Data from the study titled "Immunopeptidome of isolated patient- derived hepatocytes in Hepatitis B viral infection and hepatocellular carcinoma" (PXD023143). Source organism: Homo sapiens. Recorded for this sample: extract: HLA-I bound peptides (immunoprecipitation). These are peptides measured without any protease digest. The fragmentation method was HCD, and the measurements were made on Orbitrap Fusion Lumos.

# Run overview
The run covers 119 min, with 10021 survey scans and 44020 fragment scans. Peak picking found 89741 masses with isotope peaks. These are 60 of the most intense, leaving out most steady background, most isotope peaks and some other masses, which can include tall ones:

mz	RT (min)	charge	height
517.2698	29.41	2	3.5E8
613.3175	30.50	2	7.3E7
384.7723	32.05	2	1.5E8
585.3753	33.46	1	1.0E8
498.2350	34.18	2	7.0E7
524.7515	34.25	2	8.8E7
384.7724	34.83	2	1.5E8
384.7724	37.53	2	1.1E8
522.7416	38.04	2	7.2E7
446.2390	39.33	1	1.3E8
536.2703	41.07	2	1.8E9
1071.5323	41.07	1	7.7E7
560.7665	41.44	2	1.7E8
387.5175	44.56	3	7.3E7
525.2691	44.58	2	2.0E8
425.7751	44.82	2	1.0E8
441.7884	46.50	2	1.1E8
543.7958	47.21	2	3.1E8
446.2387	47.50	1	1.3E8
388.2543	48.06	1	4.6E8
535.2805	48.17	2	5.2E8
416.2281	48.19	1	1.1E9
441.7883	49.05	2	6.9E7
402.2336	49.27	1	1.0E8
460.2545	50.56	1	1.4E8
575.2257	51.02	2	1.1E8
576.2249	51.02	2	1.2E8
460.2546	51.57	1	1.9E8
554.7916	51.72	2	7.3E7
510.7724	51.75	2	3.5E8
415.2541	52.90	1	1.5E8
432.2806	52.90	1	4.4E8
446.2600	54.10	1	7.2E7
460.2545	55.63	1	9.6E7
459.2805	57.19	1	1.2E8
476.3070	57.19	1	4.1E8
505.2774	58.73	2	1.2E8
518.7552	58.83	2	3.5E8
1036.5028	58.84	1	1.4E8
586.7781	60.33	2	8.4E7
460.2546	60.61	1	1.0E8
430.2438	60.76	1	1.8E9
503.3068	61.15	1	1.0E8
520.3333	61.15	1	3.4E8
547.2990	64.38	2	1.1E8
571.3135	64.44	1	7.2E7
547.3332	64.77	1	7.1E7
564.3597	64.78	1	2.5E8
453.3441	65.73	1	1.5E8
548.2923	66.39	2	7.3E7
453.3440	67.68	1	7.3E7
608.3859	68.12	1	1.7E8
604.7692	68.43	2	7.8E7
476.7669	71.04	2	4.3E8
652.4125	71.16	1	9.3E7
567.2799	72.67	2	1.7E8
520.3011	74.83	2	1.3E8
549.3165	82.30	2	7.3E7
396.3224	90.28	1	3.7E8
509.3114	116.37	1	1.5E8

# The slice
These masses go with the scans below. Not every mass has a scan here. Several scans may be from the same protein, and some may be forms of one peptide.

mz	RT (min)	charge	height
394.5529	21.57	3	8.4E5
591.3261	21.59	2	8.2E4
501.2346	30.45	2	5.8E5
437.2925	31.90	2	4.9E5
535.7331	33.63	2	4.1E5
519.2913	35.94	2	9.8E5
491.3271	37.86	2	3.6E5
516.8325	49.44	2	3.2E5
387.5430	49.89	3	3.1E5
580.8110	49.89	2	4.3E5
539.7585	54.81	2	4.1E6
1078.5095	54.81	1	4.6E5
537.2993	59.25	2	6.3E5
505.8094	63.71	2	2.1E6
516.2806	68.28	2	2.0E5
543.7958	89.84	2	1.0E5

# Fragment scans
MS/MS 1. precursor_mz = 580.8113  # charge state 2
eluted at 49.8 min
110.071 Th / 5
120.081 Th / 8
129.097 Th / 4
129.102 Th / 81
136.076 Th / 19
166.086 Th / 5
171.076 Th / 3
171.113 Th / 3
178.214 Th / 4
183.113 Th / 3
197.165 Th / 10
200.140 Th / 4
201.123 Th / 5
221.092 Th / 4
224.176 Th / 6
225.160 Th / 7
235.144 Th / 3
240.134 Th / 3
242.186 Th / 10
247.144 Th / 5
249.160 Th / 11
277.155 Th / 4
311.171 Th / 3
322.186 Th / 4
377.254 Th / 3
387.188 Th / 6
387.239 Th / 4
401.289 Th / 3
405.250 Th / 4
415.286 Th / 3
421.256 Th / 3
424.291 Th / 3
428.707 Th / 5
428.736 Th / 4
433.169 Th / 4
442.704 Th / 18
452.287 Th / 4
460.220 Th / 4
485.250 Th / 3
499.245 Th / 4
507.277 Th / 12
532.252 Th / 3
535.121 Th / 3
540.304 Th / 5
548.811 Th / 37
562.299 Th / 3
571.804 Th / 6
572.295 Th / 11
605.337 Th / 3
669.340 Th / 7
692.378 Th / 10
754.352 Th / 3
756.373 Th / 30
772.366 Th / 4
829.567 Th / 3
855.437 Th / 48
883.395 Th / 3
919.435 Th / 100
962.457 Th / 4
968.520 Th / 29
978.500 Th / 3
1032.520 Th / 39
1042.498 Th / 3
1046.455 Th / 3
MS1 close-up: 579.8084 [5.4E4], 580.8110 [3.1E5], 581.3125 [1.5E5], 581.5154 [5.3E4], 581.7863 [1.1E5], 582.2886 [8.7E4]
What each peak is: 166.086 y_1, 322.186 y_2, 421.256 y_3, 669.340 y_5, 756.373 y_6, 919.435 y_7, 460.220 y_7^2, 1032.520 y_8, 242.186 b_2, 405.250 b_3, 605.337 y_5-CH4SO, 692.378 y_6-CH4SO, 855.437 y_7-CH4SO, 968.520 y_8-CH4SO, 224.176 b_2-H2O, 225.160 b_2-NH3, 387.239 b_3-H2O, 978.500 b_8-NH3, 377.254 a_3, 548.811 precursor-CH4SO^2, 571.804 precursor-H2O^2, 572.295 precursor-NH3^2, 249.160 internal-LY-CO, 277.155 internal-LY, 120.081 immonium F, 136.076 immonium Y
Peptide: KLYSTM(+15.99)VRF
P(correct): 99%

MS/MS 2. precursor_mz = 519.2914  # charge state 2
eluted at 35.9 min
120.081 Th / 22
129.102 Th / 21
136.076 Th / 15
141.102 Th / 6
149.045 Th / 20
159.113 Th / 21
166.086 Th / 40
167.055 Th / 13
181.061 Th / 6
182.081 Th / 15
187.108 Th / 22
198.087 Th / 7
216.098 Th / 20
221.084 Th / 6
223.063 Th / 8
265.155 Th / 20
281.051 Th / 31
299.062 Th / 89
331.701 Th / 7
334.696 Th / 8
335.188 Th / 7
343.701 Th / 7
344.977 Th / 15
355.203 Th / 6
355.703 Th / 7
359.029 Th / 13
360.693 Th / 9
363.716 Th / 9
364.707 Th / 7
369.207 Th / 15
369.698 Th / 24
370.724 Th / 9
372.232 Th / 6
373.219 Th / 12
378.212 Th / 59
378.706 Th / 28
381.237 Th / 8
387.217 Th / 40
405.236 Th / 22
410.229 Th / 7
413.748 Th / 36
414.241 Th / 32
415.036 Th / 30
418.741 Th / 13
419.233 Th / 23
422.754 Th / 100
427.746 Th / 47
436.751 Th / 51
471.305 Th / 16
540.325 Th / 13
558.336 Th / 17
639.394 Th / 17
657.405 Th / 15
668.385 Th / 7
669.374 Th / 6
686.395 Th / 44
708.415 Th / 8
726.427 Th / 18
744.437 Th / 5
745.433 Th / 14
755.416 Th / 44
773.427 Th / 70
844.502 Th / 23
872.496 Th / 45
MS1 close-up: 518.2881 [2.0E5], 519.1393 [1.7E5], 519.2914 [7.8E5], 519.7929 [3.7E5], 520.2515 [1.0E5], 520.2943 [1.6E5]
What each peak is: 166.086 y_1, 265.155 y_2, 372.232 b_3, 471.305 b_4, 558.336 b_5, 686.395 b_6, 343.701 b_6^2, 773.427 b_7, 387.217 b_7^2, 872.496 b_8, 436.751 b_8^2, 540.325 b_5-H2O, 668.385 b_6-H2O, 669.374 b_6-NH3, 334.696 b_6-H2O^2, 335.188 b_6-NH3^2, 755.416 b_7-H2O, 378.212 b_7-H2O^2, 378.706 b_7-NH3^2, 427.746 b_8-H2O^2, 745.433 a_7, 844.502 a_8, 159.113 internal-SV-CO, 187.108 internal-SV, 198.087 internal-SQ-H2O, 216.098 internal-SQ, 120.081 immonium F
Peptide: RKSVSQSVF
P(correct): 99%

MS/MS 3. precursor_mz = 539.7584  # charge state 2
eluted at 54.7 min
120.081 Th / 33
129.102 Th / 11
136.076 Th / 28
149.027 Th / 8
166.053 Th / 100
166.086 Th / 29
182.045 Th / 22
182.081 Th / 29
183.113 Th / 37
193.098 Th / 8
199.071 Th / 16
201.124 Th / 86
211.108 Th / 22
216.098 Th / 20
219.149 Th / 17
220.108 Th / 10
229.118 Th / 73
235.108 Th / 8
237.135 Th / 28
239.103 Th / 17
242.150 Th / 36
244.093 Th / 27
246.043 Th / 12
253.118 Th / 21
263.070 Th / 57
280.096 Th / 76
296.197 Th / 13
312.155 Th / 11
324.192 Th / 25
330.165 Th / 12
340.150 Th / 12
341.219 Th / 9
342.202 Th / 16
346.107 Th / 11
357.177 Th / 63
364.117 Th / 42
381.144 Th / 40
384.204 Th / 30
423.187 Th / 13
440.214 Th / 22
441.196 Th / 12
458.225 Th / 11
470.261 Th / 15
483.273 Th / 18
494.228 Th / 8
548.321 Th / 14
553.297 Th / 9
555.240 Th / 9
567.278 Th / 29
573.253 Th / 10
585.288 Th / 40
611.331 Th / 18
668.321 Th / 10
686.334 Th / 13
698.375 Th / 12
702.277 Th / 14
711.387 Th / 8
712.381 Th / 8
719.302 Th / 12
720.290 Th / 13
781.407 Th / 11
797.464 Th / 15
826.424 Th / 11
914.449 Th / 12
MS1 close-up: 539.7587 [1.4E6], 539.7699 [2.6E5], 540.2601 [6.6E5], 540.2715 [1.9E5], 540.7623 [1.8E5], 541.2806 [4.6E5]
What each peak is: 166.053 y_1, 280.096 y_2, 381.144 y_3, 494.228 y_4, 229.118 b_2, 342.202 b_3, 470.261 b_4, 585.288 b_5, 698.375 b_6, 216.098 y_2-CH4SO, 263.070 y_2-NH3, 364.117 y_3-NH3, 719.302 y_6-H2O, 720.290 y_6-NH3, 211.108 b_2-H2O, 324.192 b_3-H2O, 567.278 b_5-H2O, 781.407 b_7-H2O, 201.124 a_2, 242.150 internal-IQ, 244.093 internal-QD, 312.155 internal-DLT-H2O, 330.165 internal-DLT, 341.219 internal-VIQ, 357.177 internal-IQD, 458.225 internal-QDLT
Peptide: EVIQDLTNM(+15.99)
P(correct): 99%

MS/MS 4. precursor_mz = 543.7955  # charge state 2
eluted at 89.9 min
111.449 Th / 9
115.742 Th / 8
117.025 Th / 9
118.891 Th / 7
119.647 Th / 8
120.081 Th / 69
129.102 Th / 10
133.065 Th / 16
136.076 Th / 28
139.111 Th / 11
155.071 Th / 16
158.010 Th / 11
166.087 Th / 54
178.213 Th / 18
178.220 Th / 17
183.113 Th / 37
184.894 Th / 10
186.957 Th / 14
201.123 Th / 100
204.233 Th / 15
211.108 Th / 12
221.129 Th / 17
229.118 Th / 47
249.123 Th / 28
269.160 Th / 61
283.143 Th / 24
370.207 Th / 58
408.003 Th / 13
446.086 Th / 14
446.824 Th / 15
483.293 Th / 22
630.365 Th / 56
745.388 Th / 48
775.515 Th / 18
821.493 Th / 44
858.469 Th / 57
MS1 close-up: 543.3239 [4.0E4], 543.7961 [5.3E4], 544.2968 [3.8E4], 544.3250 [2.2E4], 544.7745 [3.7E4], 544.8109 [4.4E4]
What each peak is: 269.160 y_2, 370.207 y_3, 483.293 y_4, 630.365 y_5, 745.388 y_6, 858.469 y_7, 229.118 b_2, 211.108 b_2-H2O, 201.123 a_2, 120.081 immonium F
Peptide: EVLDFITHL
P(correct): 99%

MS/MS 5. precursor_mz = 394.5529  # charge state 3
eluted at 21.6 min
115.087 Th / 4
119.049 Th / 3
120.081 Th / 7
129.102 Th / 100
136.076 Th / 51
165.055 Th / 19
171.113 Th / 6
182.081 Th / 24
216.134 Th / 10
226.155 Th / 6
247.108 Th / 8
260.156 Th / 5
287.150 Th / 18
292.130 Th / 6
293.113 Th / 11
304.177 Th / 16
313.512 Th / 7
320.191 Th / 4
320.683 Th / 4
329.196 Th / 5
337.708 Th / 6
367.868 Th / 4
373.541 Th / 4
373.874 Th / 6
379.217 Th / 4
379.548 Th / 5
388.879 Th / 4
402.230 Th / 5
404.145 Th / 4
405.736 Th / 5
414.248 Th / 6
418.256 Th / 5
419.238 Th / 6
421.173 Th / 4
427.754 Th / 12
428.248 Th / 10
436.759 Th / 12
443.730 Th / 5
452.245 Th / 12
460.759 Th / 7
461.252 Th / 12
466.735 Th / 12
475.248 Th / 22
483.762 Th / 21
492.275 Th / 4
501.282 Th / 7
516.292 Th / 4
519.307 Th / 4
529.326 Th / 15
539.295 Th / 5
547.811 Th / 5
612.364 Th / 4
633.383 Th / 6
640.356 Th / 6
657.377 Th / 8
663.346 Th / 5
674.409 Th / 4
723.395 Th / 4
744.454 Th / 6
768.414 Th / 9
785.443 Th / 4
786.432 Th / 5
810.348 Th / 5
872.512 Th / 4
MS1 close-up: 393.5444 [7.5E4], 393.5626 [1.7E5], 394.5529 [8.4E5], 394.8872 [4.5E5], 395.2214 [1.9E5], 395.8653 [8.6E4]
What each peak is: 182.081 y_1, 663.346 y_5, 483.762 y_7^2, 547.811 y_8^2, 216.134 b_2, 519.307 b_4, 260.156 b_4^2, 744.454 b_6, 872.512 b_7, 436.759 b_7^2, 292.130 y_2-H2O, 293.113 y_2-NH3, 421.173 y_3-NH3, 475.248 y_7-NH3^2, 539.295 y_8-NH3^2, 427.754 b_7-H2O^2, 428.248 b_7-NH3^2, 492.275 b_8-NH3^2, 388.879 precursor-NH3^3, 529.326 internal-KFRP, 120.081 immonium F, 136.076 immonium Y
Peptide: SKFRPKQQY
P(correct): 99%

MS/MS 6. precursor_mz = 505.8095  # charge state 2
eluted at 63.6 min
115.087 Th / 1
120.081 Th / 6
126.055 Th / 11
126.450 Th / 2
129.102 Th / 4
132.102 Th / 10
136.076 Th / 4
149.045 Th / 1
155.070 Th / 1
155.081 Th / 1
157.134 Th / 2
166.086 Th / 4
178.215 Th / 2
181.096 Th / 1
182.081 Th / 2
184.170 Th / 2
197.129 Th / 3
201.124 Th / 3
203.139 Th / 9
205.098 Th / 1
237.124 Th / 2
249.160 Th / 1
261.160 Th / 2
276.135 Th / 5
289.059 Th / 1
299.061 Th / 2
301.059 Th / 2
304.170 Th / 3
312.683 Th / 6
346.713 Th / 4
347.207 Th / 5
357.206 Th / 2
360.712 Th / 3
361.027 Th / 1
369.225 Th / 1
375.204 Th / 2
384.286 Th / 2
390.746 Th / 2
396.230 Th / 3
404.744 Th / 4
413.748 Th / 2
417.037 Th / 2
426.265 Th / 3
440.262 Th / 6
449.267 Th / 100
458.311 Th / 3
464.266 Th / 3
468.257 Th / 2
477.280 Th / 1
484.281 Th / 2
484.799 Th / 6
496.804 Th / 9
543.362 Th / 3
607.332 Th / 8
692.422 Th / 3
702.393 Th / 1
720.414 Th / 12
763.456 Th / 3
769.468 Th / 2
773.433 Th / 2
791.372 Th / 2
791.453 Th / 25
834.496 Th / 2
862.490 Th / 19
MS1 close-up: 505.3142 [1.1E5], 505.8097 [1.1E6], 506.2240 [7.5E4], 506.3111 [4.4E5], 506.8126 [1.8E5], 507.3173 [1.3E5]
What each peak is: 132.102 y_1, 203.139 y_2, 543.362 y_5, 468.257 b_4, 312.683 b_5^2, 369.225 b_6^2, 404.744 b_7^2, 440.262 b_8^2, 769.468 y_7-NH3, 607.332 b_5-NH3, 304.170 b_5-NH3^2, 720.414 b_6-NH3, 360.712 b_6-NH3^2, 791.453 b_7-NH3, 396.230 b_7-NH3^2, 862.490 b_8-NH3, 197.129 a_2, 496.804 precursor-H2O^2
Peptide: (-17.03)-QLSRRLAAL
P(correct): 90%

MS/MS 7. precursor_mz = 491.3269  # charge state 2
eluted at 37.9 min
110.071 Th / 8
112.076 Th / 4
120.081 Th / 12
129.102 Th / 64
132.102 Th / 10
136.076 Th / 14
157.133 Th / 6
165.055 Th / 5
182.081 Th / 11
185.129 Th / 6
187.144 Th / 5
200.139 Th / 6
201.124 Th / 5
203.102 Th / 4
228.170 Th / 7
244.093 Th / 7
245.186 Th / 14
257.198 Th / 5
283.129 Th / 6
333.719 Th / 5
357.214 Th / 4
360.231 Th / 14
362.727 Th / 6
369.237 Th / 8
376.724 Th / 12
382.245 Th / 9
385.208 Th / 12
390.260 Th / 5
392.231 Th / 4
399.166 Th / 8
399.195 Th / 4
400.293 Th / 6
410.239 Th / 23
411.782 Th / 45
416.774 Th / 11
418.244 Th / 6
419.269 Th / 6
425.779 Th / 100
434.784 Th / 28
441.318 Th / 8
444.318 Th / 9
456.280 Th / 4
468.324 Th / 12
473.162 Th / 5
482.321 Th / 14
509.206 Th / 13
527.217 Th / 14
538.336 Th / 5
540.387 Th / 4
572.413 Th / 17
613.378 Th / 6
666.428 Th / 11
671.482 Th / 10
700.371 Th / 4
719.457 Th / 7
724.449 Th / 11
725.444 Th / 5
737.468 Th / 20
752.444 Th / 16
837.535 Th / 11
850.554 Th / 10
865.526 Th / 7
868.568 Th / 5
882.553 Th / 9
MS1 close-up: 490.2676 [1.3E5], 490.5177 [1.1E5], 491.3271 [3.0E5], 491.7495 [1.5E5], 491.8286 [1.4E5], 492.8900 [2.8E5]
What each peak is: 132.102 y_1, 245.186 y_2, 444.318 y_4, 572.413 y_5, 671.482 y_6, 400.293 y_7^2, 410.239 b_4, 538.336 b_5, 666.428 b_6, 333.719 b_6^2, 737.468 b_7, 369.237 b_7^2, 850.554 b_8, 425.779 b_8^2, 392.231 b_4-H2O, 719.457 b_7-H2O, 360.231 b_7-H2O^2, 416.774 b_8-H2O^2, 382.245 a_4, 482.321 precursor-H2O^2, 441.318 internal-KKAL
Peptide: (-17.03)-QAKVKKALL
P(correct): 99%

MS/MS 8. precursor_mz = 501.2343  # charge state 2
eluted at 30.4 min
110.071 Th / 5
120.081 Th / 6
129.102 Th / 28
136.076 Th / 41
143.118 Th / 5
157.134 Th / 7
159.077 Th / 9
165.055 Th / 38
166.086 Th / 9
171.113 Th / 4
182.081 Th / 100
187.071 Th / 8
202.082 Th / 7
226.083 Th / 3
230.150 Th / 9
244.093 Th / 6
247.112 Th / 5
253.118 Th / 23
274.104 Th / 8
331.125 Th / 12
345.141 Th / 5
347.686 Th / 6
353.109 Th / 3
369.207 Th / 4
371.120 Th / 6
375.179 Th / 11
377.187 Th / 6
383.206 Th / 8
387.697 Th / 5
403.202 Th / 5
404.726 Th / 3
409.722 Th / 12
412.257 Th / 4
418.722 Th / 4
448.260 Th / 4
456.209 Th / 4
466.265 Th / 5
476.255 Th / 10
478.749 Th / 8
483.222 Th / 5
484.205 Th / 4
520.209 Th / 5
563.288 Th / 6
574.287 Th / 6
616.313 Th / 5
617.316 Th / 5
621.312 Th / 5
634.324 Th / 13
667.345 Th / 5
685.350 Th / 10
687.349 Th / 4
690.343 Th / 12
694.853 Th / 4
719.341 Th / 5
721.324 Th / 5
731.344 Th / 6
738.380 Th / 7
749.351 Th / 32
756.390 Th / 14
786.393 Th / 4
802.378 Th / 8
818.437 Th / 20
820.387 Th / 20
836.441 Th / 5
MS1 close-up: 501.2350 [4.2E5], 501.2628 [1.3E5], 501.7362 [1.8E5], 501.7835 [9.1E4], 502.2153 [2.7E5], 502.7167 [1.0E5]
What each peak is: 182.081 y_1, 253.118 y_2, 230.150 b_2, 377.187 b_3, 476.255 b_4, 563.288 b_5, 634.324 b_6, 749.351 b_7, 375.179 b_7^2, 820.387 b_8, 412.257 b_4-CH4SO, 616.313 b_6-H2O, 685.350 b_7-CH4SO, 731.344 b_7-H2O, 756.390 b_8-CH4SO, 802.378 b_8-H2O, 448.260 a_4, 159.077 internal-SA, 187.071 internal-AD, 247.112 internal-M(+15.99)V, 274.104 internal-SAD, 345.141 internal-SADA, 136.076 immonium Y
Peptide: TKM(+15.99)VSADAY
P(correct): 99%

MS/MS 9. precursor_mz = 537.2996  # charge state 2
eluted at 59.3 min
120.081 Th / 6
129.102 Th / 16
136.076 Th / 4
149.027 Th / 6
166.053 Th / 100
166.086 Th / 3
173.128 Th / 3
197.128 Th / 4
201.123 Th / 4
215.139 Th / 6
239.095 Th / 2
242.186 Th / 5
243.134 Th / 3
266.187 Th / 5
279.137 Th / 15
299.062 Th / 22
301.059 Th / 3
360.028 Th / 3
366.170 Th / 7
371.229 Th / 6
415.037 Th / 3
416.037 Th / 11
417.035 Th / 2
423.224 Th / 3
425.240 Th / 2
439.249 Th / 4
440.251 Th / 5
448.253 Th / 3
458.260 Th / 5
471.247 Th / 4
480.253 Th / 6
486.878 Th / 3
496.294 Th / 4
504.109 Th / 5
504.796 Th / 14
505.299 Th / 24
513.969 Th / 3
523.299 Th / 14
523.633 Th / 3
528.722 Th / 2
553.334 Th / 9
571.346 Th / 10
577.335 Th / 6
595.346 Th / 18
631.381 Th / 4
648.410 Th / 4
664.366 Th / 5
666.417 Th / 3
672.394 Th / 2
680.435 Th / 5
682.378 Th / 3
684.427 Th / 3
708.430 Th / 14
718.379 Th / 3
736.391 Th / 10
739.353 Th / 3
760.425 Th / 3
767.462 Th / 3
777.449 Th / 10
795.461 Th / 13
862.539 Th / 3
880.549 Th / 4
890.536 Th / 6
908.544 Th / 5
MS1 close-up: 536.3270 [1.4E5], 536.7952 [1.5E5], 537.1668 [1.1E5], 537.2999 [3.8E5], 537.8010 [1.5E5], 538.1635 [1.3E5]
What each peak is: 166.053 y_1, 279.137 y_2, 425.240 y_7^2, 680.435 b_6, 795.461 b_7, 908.544 b_8, 215.139 y_2-CH4SO, 777.449 b_7-H2O, 890.536 b_8-H2O, 197.128 a_2, 767.462 a_7, 880.549 a_8, 505.299 precursor-CH4SO^2
Peptide: (-17.03)-QLKILTDIM(+15.99)
P(correct): 70%
Other contenders: (-17.03)-QLIKLTDIM(+15.99) [10%]; GDVLLPLSLM(+15.99) [5%]

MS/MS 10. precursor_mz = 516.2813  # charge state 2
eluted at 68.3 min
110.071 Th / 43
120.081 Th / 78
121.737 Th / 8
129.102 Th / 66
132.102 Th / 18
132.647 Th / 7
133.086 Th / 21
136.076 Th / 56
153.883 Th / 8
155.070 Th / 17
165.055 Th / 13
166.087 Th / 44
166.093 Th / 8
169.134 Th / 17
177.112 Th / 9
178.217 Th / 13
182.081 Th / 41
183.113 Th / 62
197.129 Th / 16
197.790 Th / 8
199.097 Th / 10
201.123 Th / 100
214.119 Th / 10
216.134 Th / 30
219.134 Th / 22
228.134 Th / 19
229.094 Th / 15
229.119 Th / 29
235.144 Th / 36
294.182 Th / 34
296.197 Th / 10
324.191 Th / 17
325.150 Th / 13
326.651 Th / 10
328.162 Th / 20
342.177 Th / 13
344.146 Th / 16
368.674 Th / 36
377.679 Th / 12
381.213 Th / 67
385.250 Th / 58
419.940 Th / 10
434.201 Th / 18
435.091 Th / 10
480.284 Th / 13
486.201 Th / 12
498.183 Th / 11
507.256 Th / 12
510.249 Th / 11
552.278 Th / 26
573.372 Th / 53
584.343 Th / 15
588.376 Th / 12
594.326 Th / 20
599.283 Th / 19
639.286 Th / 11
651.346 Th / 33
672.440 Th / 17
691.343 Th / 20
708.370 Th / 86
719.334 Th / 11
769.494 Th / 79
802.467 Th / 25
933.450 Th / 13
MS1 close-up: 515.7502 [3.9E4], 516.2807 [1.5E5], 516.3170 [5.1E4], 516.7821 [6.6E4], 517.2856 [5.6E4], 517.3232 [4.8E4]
What each peak is: 166.087 y_1, 294.182 y_2, 381.213 y_3, 480.284 y_4, 594.326 y_5, 708.370 y_6, 324.191 b_3, 552.278 b_5, 651.346 b_6, 691.343 y_6-NH3, 183.113 a_2, 296.197 a_3, 328.162 internal-NNV, 342.177 internal-INN, 120.081 immonium F
Peptide: (-17.03)-QVINNVSKF
P(correct): 99%

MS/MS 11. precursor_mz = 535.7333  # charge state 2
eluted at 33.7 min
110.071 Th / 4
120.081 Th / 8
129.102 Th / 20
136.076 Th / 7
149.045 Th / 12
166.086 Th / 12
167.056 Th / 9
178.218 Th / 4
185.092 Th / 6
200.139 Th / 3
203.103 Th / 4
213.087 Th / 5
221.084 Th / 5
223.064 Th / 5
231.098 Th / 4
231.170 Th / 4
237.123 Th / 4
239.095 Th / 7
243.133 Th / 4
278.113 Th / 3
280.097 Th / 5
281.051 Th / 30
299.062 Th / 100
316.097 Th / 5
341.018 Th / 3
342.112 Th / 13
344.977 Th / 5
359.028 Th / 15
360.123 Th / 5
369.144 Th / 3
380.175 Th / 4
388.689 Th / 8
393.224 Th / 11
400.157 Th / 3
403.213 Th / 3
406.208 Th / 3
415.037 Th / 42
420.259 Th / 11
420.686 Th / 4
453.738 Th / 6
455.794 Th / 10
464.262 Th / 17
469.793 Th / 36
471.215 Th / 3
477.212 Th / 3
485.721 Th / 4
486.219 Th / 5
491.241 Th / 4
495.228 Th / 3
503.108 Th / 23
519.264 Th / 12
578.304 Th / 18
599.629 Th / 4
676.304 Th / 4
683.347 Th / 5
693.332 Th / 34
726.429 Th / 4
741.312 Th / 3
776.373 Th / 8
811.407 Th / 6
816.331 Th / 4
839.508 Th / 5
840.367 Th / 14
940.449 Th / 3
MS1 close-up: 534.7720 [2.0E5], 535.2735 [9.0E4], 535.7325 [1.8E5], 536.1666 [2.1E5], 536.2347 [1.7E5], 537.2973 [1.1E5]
What each peak is: 166.086 y_1, 237.123 y_2, 393.224 y_3, 464.262 y_4, 578.304 y_5, 693.332 y_6, 840.367 y_7, 420.686 y_7^2, 471.215 y_8^2, 231.098 b_2, 676.304 y_6-NH3, 776.373 y_7-CH4SO, 388.689 y_7-CH4SO^2, 213.087 b_2-H2O, 360.123 b_3-H2O, 816.331 b_7-H2O, 203.103 a_2, 120.081 immonium F
Peptide: ETM(+15.99)DNARAF
P(correct): 99%

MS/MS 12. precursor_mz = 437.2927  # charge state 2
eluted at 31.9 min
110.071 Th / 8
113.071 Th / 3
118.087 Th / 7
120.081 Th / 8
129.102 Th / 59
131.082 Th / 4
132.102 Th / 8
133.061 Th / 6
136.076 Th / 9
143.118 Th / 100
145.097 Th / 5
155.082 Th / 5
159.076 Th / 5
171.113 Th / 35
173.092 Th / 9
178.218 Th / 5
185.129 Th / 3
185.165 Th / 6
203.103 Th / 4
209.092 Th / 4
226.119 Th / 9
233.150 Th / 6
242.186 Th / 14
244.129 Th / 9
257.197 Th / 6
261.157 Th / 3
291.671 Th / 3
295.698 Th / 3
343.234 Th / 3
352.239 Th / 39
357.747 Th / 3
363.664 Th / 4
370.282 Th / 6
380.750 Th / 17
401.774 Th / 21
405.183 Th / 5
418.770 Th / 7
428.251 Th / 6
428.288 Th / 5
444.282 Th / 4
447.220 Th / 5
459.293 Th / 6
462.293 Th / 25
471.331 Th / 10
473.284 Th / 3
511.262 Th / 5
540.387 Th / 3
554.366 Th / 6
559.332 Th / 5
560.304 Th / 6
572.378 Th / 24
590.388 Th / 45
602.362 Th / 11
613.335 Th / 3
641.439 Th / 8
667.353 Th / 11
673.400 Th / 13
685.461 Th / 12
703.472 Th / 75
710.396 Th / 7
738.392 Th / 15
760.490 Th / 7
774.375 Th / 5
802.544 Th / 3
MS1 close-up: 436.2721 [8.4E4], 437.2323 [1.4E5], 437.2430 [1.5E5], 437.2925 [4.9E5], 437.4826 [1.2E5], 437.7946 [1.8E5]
What each peak is: 132.102 y_1, 233.150 y_2, 462.293 y_4, 590.388 y_5, 295.698 y_5^2, 703.472 y_6, 352.239 y_6^2, 802.544 y_7, 401.774 y_7^2, 171.113 b_2, 540.387 b_5, 641.439 b_6, 444.282 y_4-H2O, 572.378 y_5-H2O, 685.461 y_6-H2O, 343.234 y_6-H2O^2, 143.118 a_2, 428.288 precursor-H2O^2, 203.103 internal-TT, 242.186 internal-LK, 257.197 internal-KK, 370.282 internal-LKK, 459.293 internal-KKTT, 471.331 internal-LKKT
Peptide: AVLKKTTL
P(correct): 99%

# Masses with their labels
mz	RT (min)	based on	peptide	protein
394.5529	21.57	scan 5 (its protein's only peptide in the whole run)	SKFRPKQQY	CMTR2 (rests on one peptide)
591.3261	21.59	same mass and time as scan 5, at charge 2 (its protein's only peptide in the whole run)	SKFRPKQQY	CMTR2 (rests on one peptide)
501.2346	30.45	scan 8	TKM(+15.99)VSADAY	CNP
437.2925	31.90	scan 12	AVLKKTTL	EMC1
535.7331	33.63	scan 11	ETM(+15.99)DNARAF	MRC1
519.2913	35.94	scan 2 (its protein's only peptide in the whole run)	RKSVSQSVF	CAMTA1 (rests on one peptide)
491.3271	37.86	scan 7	(-17.03)-QAKVKKALL	CHMP1A
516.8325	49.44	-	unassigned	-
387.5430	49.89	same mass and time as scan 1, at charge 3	KLYSTM(+15.99)VRF	ARID1A
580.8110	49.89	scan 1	KLYSTM(+15.99)VRF	ARID1A
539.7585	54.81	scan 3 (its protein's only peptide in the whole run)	EVIQDLTNM(+15.99)	AGO4 (rests on one peptide)
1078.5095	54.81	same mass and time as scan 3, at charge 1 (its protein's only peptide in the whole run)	EVIQDLTNM(+15.99)	AGO4 (rests on one peptide)
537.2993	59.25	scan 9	(-17.03)-QLKILTDIM(+15.99) (uncertain)	COASY, if the peptide is right
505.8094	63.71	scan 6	(-17.03)-QLSRRLAAL	CHMP1A
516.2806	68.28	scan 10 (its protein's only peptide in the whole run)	(-17.03)-QVINNVSKF	ANO6 (rests on one peptide)
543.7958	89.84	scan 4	EVLDFITHL	COASY

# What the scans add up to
- Scans 6 and 7: 2 peptides of Charged multivesicular body protein 1a (CHMP1A, Q9HD42). These scans cover residues 30-38 and 186-194 of its 196 residues.